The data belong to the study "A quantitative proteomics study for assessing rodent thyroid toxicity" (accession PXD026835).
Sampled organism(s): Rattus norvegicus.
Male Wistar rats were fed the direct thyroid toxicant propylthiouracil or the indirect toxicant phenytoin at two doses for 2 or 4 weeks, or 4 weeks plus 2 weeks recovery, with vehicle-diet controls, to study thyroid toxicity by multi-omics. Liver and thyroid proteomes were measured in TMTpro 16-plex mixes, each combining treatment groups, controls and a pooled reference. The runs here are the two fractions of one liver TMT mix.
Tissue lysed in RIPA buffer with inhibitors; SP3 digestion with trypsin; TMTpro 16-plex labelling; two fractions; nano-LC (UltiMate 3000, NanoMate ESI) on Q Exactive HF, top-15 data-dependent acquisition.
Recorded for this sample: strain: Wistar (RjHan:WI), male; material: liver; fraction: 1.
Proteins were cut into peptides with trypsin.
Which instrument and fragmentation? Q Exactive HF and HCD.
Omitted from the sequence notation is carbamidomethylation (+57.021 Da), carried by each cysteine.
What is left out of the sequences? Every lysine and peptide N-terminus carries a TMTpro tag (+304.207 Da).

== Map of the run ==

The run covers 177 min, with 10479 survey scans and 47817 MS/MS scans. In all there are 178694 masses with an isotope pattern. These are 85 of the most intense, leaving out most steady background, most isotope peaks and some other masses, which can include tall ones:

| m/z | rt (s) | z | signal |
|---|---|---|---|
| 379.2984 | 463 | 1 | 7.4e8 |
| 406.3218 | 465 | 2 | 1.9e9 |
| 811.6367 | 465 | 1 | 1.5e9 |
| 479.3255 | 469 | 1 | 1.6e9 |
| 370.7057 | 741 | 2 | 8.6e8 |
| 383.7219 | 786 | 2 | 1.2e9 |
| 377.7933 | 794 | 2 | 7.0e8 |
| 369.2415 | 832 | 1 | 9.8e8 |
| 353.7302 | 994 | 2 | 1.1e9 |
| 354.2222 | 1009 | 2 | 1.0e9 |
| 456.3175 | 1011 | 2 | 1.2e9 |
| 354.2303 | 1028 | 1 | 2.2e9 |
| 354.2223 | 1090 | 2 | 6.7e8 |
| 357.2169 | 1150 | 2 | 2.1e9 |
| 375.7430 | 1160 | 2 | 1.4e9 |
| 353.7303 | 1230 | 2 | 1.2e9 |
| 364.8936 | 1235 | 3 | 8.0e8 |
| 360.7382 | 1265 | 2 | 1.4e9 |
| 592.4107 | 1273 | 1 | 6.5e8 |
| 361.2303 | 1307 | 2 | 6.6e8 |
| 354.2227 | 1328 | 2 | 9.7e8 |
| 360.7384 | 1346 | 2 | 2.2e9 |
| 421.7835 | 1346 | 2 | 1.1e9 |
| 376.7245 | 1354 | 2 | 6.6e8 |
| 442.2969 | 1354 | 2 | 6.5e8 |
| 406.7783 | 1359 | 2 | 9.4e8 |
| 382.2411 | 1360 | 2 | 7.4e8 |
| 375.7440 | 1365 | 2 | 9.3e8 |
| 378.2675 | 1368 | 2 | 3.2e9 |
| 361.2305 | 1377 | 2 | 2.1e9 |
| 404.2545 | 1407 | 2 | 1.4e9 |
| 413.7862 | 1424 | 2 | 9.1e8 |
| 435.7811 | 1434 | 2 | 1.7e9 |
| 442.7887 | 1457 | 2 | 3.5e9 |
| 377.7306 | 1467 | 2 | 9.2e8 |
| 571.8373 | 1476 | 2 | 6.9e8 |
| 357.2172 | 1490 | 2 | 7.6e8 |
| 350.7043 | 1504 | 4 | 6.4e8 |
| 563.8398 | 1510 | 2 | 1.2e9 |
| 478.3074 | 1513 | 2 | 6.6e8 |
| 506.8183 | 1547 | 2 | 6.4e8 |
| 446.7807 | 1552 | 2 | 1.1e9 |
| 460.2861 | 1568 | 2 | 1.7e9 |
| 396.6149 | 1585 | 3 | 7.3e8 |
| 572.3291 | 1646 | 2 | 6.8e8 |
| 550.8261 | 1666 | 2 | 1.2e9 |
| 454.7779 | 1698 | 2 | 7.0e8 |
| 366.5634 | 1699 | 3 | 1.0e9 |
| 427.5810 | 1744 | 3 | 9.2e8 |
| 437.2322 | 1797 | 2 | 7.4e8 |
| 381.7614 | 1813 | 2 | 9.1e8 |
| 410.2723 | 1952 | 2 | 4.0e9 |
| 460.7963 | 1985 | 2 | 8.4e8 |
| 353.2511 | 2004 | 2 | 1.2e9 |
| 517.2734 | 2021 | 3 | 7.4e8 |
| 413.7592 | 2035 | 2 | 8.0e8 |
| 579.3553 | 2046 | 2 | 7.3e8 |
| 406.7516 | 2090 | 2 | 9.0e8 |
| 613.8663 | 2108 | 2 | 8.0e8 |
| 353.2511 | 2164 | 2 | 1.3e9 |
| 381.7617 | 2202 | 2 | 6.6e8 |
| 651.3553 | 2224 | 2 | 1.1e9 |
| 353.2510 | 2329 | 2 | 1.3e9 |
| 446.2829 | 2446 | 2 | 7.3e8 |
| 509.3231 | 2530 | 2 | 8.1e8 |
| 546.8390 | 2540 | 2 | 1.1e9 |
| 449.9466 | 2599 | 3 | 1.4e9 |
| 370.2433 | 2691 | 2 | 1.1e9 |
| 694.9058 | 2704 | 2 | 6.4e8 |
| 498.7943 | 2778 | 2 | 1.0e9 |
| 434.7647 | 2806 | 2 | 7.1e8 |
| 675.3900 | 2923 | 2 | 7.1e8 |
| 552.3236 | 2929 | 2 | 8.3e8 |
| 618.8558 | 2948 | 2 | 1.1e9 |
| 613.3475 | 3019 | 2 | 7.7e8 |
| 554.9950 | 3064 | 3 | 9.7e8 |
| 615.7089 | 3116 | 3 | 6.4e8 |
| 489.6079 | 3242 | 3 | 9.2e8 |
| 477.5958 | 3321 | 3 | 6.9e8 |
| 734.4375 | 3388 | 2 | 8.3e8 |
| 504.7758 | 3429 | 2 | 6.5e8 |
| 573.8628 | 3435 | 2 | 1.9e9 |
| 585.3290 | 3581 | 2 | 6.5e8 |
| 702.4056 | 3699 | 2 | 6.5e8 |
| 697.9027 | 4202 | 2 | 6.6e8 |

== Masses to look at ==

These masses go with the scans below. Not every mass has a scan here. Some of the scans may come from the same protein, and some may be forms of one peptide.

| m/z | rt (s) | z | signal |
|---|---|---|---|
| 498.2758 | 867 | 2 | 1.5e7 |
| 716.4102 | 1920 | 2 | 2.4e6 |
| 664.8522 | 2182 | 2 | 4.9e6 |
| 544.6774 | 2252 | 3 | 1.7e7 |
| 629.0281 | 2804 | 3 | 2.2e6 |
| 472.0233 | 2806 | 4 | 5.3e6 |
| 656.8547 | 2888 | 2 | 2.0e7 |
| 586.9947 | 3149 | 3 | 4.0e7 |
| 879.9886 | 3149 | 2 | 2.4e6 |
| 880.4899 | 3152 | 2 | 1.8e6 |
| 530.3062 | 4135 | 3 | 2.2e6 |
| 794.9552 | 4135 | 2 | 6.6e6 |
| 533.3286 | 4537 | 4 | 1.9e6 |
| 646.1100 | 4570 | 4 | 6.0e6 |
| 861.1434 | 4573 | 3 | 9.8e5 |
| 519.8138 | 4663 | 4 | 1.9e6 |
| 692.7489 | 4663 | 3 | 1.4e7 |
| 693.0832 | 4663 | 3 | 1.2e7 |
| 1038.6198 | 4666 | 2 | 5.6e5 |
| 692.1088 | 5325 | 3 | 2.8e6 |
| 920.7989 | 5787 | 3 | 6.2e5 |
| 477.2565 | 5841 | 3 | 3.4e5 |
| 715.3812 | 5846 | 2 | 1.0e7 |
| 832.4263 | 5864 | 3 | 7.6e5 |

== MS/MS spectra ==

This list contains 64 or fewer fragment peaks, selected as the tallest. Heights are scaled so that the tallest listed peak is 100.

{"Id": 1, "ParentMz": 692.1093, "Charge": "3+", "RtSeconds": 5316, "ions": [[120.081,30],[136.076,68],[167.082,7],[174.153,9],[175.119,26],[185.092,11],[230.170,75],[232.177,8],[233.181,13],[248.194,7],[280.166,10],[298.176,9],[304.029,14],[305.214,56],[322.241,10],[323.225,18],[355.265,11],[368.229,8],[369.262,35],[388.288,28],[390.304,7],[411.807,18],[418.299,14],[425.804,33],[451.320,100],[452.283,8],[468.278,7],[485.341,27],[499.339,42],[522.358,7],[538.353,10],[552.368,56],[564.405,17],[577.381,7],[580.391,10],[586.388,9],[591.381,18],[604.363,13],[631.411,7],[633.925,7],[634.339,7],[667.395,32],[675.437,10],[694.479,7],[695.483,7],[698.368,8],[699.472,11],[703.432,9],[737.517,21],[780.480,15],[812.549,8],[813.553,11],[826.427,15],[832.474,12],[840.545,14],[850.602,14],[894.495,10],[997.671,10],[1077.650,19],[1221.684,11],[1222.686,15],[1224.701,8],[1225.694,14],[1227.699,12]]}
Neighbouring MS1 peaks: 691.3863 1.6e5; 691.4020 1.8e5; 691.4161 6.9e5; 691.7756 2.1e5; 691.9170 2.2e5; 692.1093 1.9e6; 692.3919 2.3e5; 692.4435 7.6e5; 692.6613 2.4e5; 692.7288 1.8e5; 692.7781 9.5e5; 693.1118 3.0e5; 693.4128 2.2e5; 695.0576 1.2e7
Likeliest peptide: KLFPSLLDTK
Est. probability: 99%
Identified fragments:
* 451.32 = y1
* 552.37 = y2
* 667.40 = y3
* 780.48 = y4
* 1077.65 = y7
* 737.52 = b1
* 369.26 = b1^2
* 850.60 = b2
* 425.80 = b2^2
* 997.67 = b3
* 499.34 = b3^2
* 591.38 = b5^2
* 280.17 = PSL-18 internal
* 298.18 = PSL internal
* 120.08 = imm. F
* 305.21 = whole tag

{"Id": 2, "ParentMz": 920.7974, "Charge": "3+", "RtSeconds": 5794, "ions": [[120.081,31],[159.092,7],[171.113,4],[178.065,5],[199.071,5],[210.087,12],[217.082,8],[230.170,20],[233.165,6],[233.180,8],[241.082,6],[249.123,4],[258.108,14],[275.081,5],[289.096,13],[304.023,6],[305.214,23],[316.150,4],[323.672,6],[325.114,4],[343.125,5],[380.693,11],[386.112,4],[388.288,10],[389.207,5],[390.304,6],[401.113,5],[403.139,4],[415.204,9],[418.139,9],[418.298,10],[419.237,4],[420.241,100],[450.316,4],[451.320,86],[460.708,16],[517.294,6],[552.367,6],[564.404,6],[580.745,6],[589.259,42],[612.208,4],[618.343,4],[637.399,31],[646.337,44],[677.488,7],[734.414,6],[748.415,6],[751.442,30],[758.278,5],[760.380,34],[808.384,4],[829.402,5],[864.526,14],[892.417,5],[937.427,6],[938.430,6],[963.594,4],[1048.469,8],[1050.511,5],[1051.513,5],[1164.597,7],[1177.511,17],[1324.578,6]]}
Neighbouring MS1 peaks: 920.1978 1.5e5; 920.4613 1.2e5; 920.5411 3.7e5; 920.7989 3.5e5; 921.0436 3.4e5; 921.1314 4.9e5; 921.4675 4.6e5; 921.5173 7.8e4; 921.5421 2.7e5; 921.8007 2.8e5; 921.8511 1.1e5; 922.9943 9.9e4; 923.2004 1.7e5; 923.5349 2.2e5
Likeliest peptide: DPENCQEFLGSSEVINWK
Est. probability: 99%
Identified fragments:
* 451.32 = y1
* 637.40 = y2
* 751.44 = y3
* 864.53 = y4
* 963.59 = y5
* 420.24 = b1
* 517.29 = b2
* 646.34 = b3
* 760.38 = b4
* 1048.47 = b6
* 1177.51 = b7
* 1324.58 = b8
* 734.41 = y3-17
* 618.34 = a3
* 171.11 = LG internal
* 199.07 = SE-18 internal
* 217.08 = SE internal
* 258.11 = QE internal
* 275.08 = NC internal
* 289.10 = CQ internal
* 316.15 = SEV internal
* 403.14 = NCQ internal
* 418.14 = CQE internal
* 758.28 = PENCQE internal
* 120.08 = imm. F
* 159.09 = imm. W
* 305.21 = whole tag
Likely also present: ICDDELILIK (2+, m/z 920.54): y2 564.40, y3 677.49, b4 808.38, b5 937.43, b6 1050.51

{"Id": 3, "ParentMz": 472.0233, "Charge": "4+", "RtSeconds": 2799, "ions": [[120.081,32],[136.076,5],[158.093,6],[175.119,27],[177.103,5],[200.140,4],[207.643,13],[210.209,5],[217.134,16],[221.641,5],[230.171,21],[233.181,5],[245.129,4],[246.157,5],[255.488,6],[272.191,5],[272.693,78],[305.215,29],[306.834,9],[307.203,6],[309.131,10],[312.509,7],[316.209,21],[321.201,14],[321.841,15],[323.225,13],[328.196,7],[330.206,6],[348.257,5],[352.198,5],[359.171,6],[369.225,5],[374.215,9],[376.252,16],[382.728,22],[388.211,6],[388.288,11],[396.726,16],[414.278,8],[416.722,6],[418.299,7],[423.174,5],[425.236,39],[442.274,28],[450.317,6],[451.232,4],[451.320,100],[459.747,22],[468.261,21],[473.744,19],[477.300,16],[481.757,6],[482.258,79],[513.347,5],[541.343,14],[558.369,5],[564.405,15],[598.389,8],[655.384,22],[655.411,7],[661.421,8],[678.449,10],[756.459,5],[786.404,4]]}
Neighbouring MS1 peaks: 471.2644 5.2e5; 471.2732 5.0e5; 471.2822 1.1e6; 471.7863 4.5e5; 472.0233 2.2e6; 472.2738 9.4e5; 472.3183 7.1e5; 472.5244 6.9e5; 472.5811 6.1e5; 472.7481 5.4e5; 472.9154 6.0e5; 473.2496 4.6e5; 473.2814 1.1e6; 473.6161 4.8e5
Likeliest peptide: HVNHGNPFNLK
Est. probability: 99%
Identified fragments:
* 451.32 = y1
* 564.41 = y2
* 678.45 = y3
* 442.27 = b1
* 221.64 = b1^2
* 541.34 = b2
* 655.38 = b3
* 328.20 = b3^2
* 396.73 = b4^2
* 425.24 = b5^2
* 482.26 = b6^2
* 321.84 = b6^3
* 661.42 = y3-17
* 388.21 = b4-17^2
* 416.72 = b5-17^2
* 473.74 = b6-17^2
* 414.28 = a1
* 513.35 = a2
* 217.13 = PF-28 internal
* 245.13 = PF internal
* 309.13 = NHG internal
* 359.17 = NPF internal
* 423.17 = NHGN internal
* 120.08 = imm. F
* 305.22 = whole tag

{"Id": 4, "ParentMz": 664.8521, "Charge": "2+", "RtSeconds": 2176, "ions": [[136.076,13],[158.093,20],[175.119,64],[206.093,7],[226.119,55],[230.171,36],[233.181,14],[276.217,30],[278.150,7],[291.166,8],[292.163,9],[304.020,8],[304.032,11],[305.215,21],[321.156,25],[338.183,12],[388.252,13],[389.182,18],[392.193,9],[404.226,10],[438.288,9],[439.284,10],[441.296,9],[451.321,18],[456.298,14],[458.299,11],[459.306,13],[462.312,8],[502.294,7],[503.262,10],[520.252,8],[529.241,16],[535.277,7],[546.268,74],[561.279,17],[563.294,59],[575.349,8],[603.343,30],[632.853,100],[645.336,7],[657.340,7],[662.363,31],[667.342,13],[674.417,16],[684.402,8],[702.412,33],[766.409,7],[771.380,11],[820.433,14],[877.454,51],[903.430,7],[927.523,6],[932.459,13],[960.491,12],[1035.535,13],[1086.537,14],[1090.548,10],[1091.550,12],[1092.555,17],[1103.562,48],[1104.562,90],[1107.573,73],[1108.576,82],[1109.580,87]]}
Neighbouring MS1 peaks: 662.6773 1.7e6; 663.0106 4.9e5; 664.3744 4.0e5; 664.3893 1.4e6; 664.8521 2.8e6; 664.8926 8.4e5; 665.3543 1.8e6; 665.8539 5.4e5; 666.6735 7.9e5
Likeliest peptide: M(ox)GGTVPQYR
Est. probability: 99%
Identified fragments:
* 175.12 = y1
* 338.18 = y2
* 563.29 = y4
* 662.36 = y5
* 820.43 = y7
* 877.45 = y8
* 667.34 = b4
* 766.41 = b5
* 158.09 = y1-17
* 321.16 = y2-17
* 546.27 = y4-17
* 645.34 = y5-17
* 502.29 = b3-64
* 603.34 = b4-64
* 702.41 = b5-64
* 927.52 = b7-64
* 632.85 = prec-64^2
* 389.18 = PQY internal
* 136.08 = imm. Y
* 305.22 = whole tag

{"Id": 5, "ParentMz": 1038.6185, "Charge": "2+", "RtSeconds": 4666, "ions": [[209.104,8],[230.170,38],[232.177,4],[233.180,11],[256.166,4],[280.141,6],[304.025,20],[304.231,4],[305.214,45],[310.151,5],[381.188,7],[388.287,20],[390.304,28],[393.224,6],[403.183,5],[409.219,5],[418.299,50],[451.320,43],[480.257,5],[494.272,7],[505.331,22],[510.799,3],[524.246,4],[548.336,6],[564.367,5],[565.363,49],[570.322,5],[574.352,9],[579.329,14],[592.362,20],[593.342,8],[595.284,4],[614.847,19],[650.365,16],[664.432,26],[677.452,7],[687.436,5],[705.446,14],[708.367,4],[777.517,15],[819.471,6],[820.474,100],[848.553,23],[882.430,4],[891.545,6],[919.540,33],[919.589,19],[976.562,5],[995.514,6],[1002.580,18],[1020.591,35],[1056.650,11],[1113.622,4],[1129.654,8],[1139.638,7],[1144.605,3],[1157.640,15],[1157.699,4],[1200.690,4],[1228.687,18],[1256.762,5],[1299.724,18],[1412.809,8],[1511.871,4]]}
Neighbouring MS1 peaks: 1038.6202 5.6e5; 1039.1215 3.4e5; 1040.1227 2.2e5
Likeliest peptide: LSSLDVTHAALVNK
Est. probability: 99%
Identified fragments:
* 451.32 = y1
* 565.36 = y2
* 664.43 = y3
* 777.52 = y4
* 848.55 = y5
* 919.59 = y6
* 1056.65 = y7
* 1157.70 = y8
* 1256.76 = y9
* 418.30 = b1
* 505.33 = b2
* 592.36 = b3
* 705.45 = b4
* 820.47 = b5
* 919.54 = b6
* 1020.59 = b7
* 1157.64 = b8
* 579.33 = b8^2
* 1228.69 = b9
* 614.85 = b9^2
* 1299.72 = b10
* 650.37 = b10^2
* 1412.81 = b11
* 1511.87 = b12
* 548.34 = y2-17
* 574.35 = b3-18
* 687.44 = b4-18
* 1002.58 = b7-18
* 1139.64 = b8-18
* 570.32 = b8-18^2
* 390.30 = a1
* 564.37 = a3
* 677.45 = a4
* 891.55 = a6
* 1129.65 = a8
* 1200.69 = a9
* 209.10 = HA internal
* 256.17 = AAL internal
* 280.14 = HAA internal
* 310.15 = THA internal
* 381.19 = THAA internal
* 393.22 = HAAL internal
* 403.18 = SSLD internal
* 409.22 = VTHA internal
* 305.21 = whole tag

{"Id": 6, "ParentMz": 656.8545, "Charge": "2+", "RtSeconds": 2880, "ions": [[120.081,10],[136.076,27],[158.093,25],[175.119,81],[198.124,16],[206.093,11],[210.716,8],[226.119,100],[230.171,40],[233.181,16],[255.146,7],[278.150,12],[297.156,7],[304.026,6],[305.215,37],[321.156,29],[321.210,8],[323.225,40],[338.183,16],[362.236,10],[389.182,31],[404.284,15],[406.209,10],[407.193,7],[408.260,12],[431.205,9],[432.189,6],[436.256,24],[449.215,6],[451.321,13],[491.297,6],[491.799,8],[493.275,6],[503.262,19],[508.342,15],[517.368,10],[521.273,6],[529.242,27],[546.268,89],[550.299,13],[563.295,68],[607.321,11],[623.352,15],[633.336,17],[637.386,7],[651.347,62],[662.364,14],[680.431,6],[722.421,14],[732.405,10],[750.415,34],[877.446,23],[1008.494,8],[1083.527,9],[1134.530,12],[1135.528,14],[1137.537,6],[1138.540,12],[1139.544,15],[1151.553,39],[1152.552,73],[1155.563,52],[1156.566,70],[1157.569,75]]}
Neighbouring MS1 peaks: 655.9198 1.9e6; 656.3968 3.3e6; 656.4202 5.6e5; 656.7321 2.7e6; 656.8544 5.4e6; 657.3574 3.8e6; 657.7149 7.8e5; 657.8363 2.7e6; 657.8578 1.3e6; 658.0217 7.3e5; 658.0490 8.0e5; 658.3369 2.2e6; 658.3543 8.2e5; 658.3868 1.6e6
Compared with scan 4, this peptide measures about 16.00 Da lighter. Shared peaks include that scan's y1, y2, y4, y5 and y8. Shifted by that mass: scan 4's b4 to 651.35, b5 to 750.42.
Likeliest peptide: MGGTVPQYR
Est. probability: 99%
Identified fragments:
* 175.12 = y1
* 338.18 = y2
* 563.30 = y4
* 662.36 = y5
* 877.45 = y8
* 436.26 = b1
* 493.28 = b2
* 550.30 = b3
* 651.35 = b4
* 750.42 = b5
* 158.09 = y1-17
* 321.16 = y2-17
* 449.22 = y3-17
* 546.27 = y4-17
* 633.34 = b4-18
* 732.41 = b5-18
* 408.26 = a1
* 623.35 = a4
* 722.42 = a5
* 389.18 = PQY internal
* 136.08 = imm. Y
* 305.22 = whole tag

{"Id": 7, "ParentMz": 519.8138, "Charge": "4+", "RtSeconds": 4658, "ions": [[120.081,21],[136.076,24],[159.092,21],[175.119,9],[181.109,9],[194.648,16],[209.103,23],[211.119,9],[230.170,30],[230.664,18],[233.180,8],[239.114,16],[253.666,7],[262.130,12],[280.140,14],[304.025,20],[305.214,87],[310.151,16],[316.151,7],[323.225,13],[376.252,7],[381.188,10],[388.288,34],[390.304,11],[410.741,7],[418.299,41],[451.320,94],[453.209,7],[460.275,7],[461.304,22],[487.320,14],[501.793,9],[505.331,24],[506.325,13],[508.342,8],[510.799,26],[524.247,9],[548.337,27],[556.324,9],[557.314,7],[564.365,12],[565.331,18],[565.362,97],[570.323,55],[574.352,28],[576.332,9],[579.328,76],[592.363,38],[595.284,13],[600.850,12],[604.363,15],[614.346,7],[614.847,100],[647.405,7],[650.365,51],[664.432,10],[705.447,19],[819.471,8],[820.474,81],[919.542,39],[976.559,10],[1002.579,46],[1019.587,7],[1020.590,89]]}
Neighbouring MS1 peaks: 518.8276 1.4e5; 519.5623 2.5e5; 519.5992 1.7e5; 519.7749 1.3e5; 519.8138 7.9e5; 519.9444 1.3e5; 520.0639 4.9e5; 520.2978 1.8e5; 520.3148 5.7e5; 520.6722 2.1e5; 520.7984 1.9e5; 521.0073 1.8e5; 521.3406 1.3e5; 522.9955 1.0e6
The same neutral mass as scan 5, at another charge and at about the same time. Shared peaks include scan 5's b6, b7, b8^2, b9^2, b10^2, y1, y2 and y3.
Likeliest peptide: LSSLDVTHAALVNK
Est. probability: 99%
Identified fragments:
* 451.32 = y1
* 565.36 = y2
* 664.43 = y3
* 418.30 = b1
* 505.33 = b2
* 592.36 = b3
* 705.45 = b4
* 820.47 = b5
* 919.54 = b6
* 1020.59 = b7
* 579.33 = b8^2
* 614.85 = b9^2
* 650.37 = b10^2
* 548.34 = y2-17
* 647.41 = y3-17
* 487.32 = b2-18
* 574.35 = b3-18
* 1002.58 = b7-18
* 570.32 = b8-18^2
* 390.30 = a1
* 564.37 = a3
* 181.11 = HA-28 internal
* 209.10 = HA internal
* 211.12 = TH-28 internal
* 239.11 = TH internal
* 280.14 = HAA internal
* 310.15 = THA internal
* 316.15 = SLD internal
* 381.19 = THAA internal
* 453.21 = DVTH internal
* 305.21 = whole tag

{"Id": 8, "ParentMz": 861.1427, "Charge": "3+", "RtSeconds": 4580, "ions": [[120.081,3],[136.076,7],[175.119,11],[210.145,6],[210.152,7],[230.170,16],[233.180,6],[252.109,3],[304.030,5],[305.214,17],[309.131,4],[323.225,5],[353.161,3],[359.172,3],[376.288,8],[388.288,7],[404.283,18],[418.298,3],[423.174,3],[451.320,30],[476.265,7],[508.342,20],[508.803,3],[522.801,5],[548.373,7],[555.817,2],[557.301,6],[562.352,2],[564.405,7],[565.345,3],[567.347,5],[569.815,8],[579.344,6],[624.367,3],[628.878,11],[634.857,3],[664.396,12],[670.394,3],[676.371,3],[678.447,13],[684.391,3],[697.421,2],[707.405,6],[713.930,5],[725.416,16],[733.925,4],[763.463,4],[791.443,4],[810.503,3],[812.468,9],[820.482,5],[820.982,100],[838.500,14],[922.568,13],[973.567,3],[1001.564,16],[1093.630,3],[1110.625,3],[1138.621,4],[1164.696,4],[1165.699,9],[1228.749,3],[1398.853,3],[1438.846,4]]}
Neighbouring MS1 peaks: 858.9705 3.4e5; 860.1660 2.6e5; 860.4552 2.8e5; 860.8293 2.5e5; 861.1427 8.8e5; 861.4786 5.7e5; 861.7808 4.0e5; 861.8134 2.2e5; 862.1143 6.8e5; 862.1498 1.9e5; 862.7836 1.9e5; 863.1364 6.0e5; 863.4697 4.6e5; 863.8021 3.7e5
Against scan 3, the neutral mass is about 696.34 Da heavier. The peaks in common include scan 3's y1, y2 and y3. Moved by the same mass, divided by the ion's charge: that scan's b1 to 1138.62 (b7 here), b1^2 to 569.82 (b7^2 here), b3^2 to 676.37 (b9^2 here).
Likeliest peptide: VYGTIYHVNHGNPFNLK
Est. probability: 99%
Identified fragments:
* 451.32 = y1
* 564.41 = y2
* 678.45 = y3
* 922.57 = y5
* 1093.63 = y7
* 404.28 = b1
* 567.35 = b2
* 624.37 = b3
* 725.42 = b4
* 838.50 = b5
* 1001.56 = b6
* 1138.62 = b7
* 569.82 = b7^2
* 676.37 = b9^2
* 707.41 = b4-18
* 820.48 = b5-18
* 376.29 = a1
* 697.42 = a4
* 810.50 = a5
* 973.57 = a6
* 1110.63 = a7
* 309.13 = NHG internal
* 359.17 = NPF internal
* 423.17 = NHGN internal
* 120.08 = imm. F
* 136.08 = imm. Y
* 305.21 = whole tag

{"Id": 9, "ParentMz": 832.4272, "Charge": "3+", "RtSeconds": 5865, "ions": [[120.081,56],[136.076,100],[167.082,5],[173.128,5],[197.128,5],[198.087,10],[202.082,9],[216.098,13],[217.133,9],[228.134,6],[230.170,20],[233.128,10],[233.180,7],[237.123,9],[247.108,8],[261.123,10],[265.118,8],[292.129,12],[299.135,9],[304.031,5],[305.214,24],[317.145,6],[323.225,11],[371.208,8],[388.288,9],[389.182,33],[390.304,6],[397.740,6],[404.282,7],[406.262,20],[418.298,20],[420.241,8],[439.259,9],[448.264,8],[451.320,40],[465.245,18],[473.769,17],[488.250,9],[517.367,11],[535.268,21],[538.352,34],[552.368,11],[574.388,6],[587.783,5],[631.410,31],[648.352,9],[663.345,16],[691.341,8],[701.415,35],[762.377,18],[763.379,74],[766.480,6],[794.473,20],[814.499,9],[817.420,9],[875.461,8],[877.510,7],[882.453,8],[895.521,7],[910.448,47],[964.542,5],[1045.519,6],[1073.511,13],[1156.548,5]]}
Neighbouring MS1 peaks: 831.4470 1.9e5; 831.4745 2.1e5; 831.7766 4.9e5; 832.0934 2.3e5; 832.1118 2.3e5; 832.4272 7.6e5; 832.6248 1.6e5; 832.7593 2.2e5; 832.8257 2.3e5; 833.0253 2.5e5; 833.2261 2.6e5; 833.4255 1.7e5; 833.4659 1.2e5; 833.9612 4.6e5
Likeliest peptide: DDLDFYTNTYQIYSK at M+1
Est. probability: 99%
Identified fragments:
* 451.32 = y1
* 538.35 = y2
* 701.42 = y3
* 814.50 = y4
* 420.24 = b1
* 535.27 = b2
* 648.35 = b3
* 763.38 = b4
* 910.45 = b5
* 1073.51 = b6
* 1156.55 = b7-18
* 882.45 = a5
* 1045.52 = a6
* 198.09 = TN-18 internal
* 216.10 = TN internal
* 237.12 = YT-28 internal
* 247.11 = YT-18 internal
* 265.12 = YT internal
* 292.13 = YQ internal
* 299.14 = TNT-18 internal
* 317.15 = TNT internal
* 120.08 = imm. F
* 136.08 = imm. Y
* 305.21 = whole tag

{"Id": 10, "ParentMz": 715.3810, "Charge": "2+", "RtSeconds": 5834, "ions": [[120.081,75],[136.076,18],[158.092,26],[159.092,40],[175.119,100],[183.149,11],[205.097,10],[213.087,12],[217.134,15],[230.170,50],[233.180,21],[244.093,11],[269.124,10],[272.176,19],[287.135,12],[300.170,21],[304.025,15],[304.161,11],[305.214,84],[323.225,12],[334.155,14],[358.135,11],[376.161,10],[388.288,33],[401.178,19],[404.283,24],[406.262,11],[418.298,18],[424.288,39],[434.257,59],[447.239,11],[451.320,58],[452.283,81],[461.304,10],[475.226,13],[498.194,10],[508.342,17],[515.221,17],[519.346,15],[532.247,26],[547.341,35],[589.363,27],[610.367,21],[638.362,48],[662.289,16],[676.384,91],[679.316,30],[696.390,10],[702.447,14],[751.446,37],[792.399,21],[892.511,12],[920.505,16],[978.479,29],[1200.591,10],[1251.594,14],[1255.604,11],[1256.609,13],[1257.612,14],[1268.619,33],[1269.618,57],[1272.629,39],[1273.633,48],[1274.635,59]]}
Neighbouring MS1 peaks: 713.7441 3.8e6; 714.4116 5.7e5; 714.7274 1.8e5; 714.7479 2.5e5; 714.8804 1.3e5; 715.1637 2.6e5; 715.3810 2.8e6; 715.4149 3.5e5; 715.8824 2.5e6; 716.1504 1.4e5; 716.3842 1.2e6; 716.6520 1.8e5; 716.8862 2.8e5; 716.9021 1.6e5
Likeliest peptide: FWLFGGNER
Est. probability: 99%
Identified fragments:
* 175.12 = y1
* 304.16 = y2
* 475.23 = y4
* 532.25 = y5
* 679.32 = y6
* 792.40 = y7
* 978.48 = y8
* 452.28 = b1
* 638.36 = b2
* 751.45 = b3
* 158.09 = y1-17
* 287.14 = y2-17
* 401.18 = y3-17
* 515.22 = y5-17
* 662.29 = y6-17
* 424.29 = a1
* 610.37 = a2
* 358.14 = GGNE internal
* 376.16 = FGGN internal
* 447.24 = WLF internal
* 120.08 = imm. F
* 159.09 = imm. W
* 305.21 = whole tag

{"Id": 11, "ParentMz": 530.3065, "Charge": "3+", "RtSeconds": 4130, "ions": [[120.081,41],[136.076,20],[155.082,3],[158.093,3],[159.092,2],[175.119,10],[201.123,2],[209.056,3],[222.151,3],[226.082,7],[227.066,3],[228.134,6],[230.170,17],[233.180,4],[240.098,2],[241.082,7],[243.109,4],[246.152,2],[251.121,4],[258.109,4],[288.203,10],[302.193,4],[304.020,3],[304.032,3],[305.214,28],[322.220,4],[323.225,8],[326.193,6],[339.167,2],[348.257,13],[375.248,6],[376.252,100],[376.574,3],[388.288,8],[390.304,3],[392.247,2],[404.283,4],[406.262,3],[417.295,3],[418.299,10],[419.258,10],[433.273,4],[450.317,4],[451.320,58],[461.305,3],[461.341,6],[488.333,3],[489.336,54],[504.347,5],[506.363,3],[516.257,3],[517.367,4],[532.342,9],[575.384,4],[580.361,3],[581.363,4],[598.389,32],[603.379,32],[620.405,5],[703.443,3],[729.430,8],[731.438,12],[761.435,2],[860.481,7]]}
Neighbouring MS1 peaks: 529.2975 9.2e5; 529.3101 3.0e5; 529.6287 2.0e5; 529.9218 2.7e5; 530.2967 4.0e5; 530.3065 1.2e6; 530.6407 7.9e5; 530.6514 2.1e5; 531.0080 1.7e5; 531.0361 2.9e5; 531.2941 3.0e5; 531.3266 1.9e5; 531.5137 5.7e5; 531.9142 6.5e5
Likeliest peptide: AINQEMFK
Est. probability: 99%
Identified fragments:
* 451.32 = y1
* 598.39 = y2
* 729.43 = y3
* 376.25 = b1
* 489.34 = b2
* 603.38 = b3
* 731.44 = b4
* 860.48 = b5
* 581.36 = y2-17
* 348.26 = a1
* 461.34 = a2
* 575.38 = a3
* 703.44 = a4
* 228.13 = IN internal
* 240.10 = QE-18 internal
* 243.11 = NQ internal
* 258.11 = QE internal
* 120.08 = imm. F
* 305.21 = whole tag

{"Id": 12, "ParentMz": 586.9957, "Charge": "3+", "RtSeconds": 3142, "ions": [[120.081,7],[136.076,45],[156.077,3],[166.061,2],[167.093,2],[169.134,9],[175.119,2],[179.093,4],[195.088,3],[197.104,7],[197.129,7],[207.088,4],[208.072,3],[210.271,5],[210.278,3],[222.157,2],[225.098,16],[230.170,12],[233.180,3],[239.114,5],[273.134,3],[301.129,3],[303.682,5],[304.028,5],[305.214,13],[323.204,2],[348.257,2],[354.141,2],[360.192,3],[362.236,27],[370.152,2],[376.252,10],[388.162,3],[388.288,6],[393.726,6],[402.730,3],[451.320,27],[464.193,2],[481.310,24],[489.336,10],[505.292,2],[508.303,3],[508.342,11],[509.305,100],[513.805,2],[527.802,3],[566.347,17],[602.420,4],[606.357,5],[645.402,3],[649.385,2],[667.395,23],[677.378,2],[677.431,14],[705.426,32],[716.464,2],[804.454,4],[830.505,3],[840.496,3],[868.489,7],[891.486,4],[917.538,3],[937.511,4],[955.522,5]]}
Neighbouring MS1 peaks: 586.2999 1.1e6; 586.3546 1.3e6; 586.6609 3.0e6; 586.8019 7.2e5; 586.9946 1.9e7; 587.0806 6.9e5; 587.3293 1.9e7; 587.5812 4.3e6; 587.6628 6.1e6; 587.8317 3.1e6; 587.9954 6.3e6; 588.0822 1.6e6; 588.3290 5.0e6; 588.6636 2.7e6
Likeliest peptide: GFPVYSHTDK
Est. probability: 99%
Identified fragments:
* 451.32 = y1
* 566.35 = y2
* 667.40 = y3
* 804.45 = y4
* 402.73 = y4^2
* 891.49 = y5
* 362.24 = b1
* 509.31 = b2
* 606.36 = b3
* 705.43 = b4
* 868.49 = b5
* 955.52 = b6
* 649.39 = y3-18
* 393.73 = y4-18^2
* 937.51 = b6-18
* 481.31 = a2
* 677.43 = a4
* 840.50 = a5
* 169.13 = PV-28 internal
* 197.10 = SH-28 internal
* 197.13 = PV internal
* 207.09 = SH-18 internal
* 225.10 = SH internal
* 239.11 = HT internal
* 354.14 = HTD internal
* 360.19 = PVY internal
* 370.15 = YSH-18 internal
* 388.16 = YSH internal
* 120.08 = imm. F
* 136.08 = imm. Y
* 305.21 = whole tag

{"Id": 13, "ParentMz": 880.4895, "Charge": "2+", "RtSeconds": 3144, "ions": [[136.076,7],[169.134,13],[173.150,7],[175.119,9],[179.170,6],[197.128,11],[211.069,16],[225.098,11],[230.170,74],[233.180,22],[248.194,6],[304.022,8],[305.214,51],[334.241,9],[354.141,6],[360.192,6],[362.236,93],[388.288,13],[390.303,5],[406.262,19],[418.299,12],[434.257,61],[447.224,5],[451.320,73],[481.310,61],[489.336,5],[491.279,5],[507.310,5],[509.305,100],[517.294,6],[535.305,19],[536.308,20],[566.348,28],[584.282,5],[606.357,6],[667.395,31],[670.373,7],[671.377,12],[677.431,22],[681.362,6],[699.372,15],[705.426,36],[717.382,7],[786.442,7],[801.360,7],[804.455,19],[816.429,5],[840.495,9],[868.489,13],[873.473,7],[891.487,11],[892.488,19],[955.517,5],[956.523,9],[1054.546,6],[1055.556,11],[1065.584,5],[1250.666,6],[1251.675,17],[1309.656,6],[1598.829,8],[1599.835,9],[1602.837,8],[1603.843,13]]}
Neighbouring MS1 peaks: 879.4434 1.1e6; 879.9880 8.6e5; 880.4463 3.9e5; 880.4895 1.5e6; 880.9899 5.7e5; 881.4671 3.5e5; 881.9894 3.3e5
Likeliest peptide: GFPVYSHTDK at M+1
Est. probability: 99%
Identified fragments:
* 451.32 = y1
* 566.35 = y2
* 667.40 = y3
* 804.46 = y4
* 891.49 = y5
* 1054.55 = y6
* 1250.67 = y8
* 699.37 = y9^2
* 362.24 = b1
* 509.31 = b2
* 606.36 = b3
* 705.43 = b4
* 868.49 = b5
* 955.52 = b6
* 786.44 = y4-18
* 873.47 = y5-18
* 334.24 = a1
* 481.31 = a2
* 677.43 = a4
* 840.50 = a5
* 169.13 = PV-28 internal
* 197.13 = PV internal
* 225.10 = SH internal
* 354.14 = HTD internal
* 360.19 = PVY internal
* 447.22 = PVYS internal
* 584.28 = PVYSH internal
* 136.08 = imm. Y
* 305.21 = whole tag
* 892.49 = y5 M+1
* 956.52 = b6 M+1
* 1055.56 = y6 M+1
* 1251.68 = y8 M+1

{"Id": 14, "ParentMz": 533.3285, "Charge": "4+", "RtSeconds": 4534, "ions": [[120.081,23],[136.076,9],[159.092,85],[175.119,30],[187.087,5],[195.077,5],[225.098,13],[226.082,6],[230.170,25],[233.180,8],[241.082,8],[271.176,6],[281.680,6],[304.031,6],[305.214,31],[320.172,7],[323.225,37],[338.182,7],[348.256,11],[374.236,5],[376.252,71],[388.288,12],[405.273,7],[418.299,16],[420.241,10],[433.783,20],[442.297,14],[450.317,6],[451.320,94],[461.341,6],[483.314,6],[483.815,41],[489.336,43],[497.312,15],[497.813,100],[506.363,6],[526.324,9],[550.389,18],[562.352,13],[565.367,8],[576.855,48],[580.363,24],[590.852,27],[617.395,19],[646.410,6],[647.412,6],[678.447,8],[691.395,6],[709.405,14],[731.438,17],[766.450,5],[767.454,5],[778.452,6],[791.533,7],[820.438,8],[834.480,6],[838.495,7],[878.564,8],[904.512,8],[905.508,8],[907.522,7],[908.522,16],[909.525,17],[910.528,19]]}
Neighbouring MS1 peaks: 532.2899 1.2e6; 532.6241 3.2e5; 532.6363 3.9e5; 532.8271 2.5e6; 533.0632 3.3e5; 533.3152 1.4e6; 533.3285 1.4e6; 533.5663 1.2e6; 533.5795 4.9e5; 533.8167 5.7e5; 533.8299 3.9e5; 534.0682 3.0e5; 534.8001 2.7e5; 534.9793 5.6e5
Likeliest peptide: AIQNLASIHSLQVK
Est. probability: 99%
Identified fragments:
* 451.32 = y1
* 550.39 = y2
* 678.45 = y3
* 791.53 = y4
* 878.56 = y5
* 376.25 = b1
* 489.34 = b2
* 617.40 = b3
* 731.44 = b4
* 348.26 = a1
* 461.34 = a2
* 320.17 = SIH-18 internal
* 338.18 = SIH internal
* 305.21 = whole tag

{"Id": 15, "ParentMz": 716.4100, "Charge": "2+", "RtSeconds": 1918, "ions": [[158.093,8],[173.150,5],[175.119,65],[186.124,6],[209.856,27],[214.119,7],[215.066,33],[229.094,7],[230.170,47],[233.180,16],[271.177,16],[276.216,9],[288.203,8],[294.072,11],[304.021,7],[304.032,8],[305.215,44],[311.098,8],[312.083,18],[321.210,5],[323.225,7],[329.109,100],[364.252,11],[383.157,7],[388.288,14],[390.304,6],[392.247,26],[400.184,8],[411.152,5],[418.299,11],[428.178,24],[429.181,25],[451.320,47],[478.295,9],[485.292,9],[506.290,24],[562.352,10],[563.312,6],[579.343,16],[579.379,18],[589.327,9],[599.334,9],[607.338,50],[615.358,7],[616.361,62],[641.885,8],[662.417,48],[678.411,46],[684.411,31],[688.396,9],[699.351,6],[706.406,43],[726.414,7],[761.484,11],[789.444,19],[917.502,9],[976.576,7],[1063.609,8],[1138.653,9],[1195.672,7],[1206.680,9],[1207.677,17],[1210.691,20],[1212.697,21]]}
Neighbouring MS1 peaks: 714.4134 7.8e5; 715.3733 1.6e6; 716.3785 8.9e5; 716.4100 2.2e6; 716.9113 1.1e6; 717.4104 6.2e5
Likeliest peptide: SNTVM(ox)QK
Est. probability: 95%
Identified fragments:
* 451.32 = y1
* 579.38 = y2
* 726.41 = y3
* 392.25 = b1
* 506.29 = b2
* 607.34 = b3
* 706.41 = b4
* 562.35 = y2-17
* 662.42 = y3-64
* 761.48 = y4-64
* 976.58 = y6-64
* 589.33 = b3-18
* 688.40 = b4-18
* 789.44 = b5-64
* 917.50 = b6-64
* 364.25 = a1
* 478.30 = a2
* 579.34 = a3
* 678.41 = a4
* 684.41 = prec-64^2
* 305.22 = whole tag

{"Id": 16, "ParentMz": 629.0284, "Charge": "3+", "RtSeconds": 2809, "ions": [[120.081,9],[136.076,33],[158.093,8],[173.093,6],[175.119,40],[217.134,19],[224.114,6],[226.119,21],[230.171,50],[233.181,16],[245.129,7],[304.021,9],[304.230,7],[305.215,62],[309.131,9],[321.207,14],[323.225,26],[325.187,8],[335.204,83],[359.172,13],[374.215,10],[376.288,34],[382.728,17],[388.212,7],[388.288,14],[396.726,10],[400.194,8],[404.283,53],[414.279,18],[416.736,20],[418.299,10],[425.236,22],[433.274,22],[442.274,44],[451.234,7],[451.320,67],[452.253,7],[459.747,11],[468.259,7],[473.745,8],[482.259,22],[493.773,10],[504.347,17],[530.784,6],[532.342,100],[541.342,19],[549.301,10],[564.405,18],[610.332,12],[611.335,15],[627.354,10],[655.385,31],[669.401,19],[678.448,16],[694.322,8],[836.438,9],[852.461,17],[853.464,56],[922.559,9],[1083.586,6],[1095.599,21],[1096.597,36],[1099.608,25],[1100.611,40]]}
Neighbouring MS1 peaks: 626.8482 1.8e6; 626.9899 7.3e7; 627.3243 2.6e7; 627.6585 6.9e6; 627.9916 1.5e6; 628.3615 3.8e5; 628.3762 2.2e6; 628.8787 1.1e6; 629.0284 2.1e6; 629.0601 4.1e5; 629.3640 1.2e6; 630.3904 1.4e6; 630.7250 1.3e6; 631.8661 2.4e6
Same neutral mass as scan 3, at another charge and at about the same time. Shared peaks include scan 3's b2, b3, b4^2, b5^2, b6^2, y1, y2 and y3.
Likeliest peptide: HVNHGNPFNLK
Est. probability: 99%
Identified fragments:
* 451.32 = y1
* 564.41 = y2
* 678.45 = y3
* 442.27 = b1
* 541.34 = b2
* 655.39 = b3
* 396.73 = b4^2
* 425.24 = b5^2
* 482.26 = b6^2
* 530.78 = b7^2
* 388.21 = b4-17^2
* 473.75 = b6-17^2
* 414.28 = a1
* 309.13 = NHG internal
* 359.17 = NPF internal
* 120.08 = imm. F
* 305.22 = whole tag

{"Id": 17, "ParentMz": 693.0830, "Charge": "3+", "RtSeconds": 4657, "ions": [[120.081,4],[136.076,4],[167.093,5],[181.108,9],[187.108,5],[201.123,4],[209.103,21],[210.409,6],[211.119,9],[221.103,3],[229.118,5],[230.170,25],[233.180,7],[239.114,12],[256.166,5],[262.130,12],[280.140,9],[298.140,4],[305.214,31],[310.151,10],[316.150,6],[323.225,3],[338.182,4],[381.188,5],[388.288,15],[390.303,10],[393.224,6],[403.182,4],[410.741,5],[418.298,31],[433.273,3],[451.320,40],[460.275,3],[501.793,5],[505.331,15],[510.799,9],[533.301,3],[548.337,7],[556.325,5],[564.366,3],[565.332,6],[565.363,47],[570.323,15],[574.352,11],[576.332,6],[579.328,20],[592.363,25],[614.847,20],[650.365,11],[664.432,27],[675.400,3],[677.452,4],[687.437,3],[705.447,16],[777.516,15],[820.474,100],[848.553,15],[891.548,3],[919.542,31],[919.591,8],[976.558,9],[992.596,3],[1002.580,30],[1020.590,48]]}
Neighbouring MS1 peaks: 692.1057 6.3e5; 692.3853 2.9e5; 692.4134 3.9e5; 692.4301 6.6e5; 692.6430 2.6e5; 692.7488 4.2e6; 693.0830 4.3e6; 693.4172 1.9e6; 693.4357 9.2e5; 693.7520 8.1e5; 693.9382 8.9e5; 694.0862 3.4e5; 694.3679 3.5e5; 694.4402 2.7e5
Likeliest peptide: LSSLDVTHAALVNK at M+1
Est. probability: 99%
Identified fragments:
* 451.32 = y1
* 565.36 = y2
* 664.43 = y3
* 777.52 = y4
* 848.55 = y5
* 919.59 = y6
* 418.30 = b1
* 505.33 = b2
* 592.36 = b3
* 705.45 = b4
* 820.47 = b5
* 919.54 = b6
* 1020.59 = b7
* 579.33 = b8^2
* 614.85 = b9^2
* 650.37 = b10^2
* 548.34 = y2-17
* 574.35 = b3-18
* 687.44 = b4-18
* 1002.58 = b7-18
* 570.32 = b8-18^2
* 390.30 = a1
* 564.37 = a3
* 677.45 = a4
* 891.55 = a6
* 992.60 = a7
* 181.11 = HA-28 internal
* 201.12 = SL internal
* 209.10 = HA internal
* 211.12 = TH-28 internal
* 221.10 = TH-18 internal
* 229.12 = LD internal
* 239.11 = TH internal
* 256.17 = AAL internal
* 280.14 = HAA internal
* 298.14 = SLD-18 internal
* 310.15 = THA internal
* 316.15 = SLD internal
* 338.18 = VTH internal
* 381.19 = THAA internal
* 393.22 = HAAL internal
* 403.18 = SSLD internal
* 305.21 = whole tag

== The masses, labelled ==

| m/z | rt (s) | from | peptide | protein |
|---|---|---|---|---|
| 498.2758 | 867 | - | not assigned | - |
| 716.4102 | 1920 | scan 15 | SNTVM(ox)QK | Glyat |
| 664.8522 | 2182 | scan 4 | M(ox)GGTVPQYR | Glyat |
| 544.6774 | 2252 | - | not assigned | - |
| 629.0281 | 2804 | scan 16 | HVNHGNPFNLK | Glyat |
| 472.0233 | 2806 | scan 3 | HVNHGNPFNLK | Glyat |
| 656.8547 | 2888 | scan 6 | MGGTVPQYR | Glyat |
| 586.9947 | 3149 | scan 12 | GFPVYSHTDK | Glyat |
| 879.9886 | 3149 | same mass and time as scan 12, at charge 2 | GFPVYSHTDK | Glyat |
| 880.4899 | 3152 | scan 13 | GFPVYSHTDK at M+1 | Glyat |
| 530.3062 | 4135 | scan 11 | AINQEMFK | Glyat |
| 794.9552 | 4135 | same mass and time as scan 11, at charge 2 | AINQEMFK | Glyat |
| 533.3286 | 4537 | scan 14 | AIQNLASIHSLQVK | Glyat |
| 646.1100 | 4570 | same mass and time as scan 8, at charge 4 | VYGTIYHVNHGNPFNLK | Glyat |
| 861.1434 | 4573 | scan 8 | VYGTIYHVNHGNPFNLK | Glyat |
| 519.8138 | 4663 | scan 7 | LSSLDVTHAALVNK | Glyat |
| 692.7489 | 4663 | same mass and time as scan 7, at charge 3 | LSSLDVTHAALVNK | Glyat |
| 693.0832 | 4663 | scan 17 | LSSLDVTHAALVNK at M+1 | Glyat |
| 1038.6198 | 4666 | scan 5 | LSSLDVTHAALVNK | Glyat |
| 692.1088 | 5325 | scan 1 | KLFPSLLDTK | Glyat |
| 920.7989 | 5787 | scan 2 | DPENCQEFLGSSEVINWK | Glyat |
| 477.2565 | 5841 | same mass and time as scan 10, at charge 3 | FWLFGGNER | Glyat |
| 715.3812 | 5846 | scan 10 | FWLFGGNER | Glyat |
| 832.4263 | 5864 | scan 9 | DDLDFYTNTYQIYSK at M+1 | Glyat |

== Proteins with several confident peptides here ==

- Scans 1, 2, 3, 4, 5, 6, 7, 8, 9, 10, 11, 12, 13, 14, 15, 16 and 17: 12 peptides of Glycine N-acyltransferase (Glyat, Q5PQT3). These scans cover residues 28-44, 67-99, 114-127, 142-151, 162-192, 230-238 and 258-274 of its 296 residues.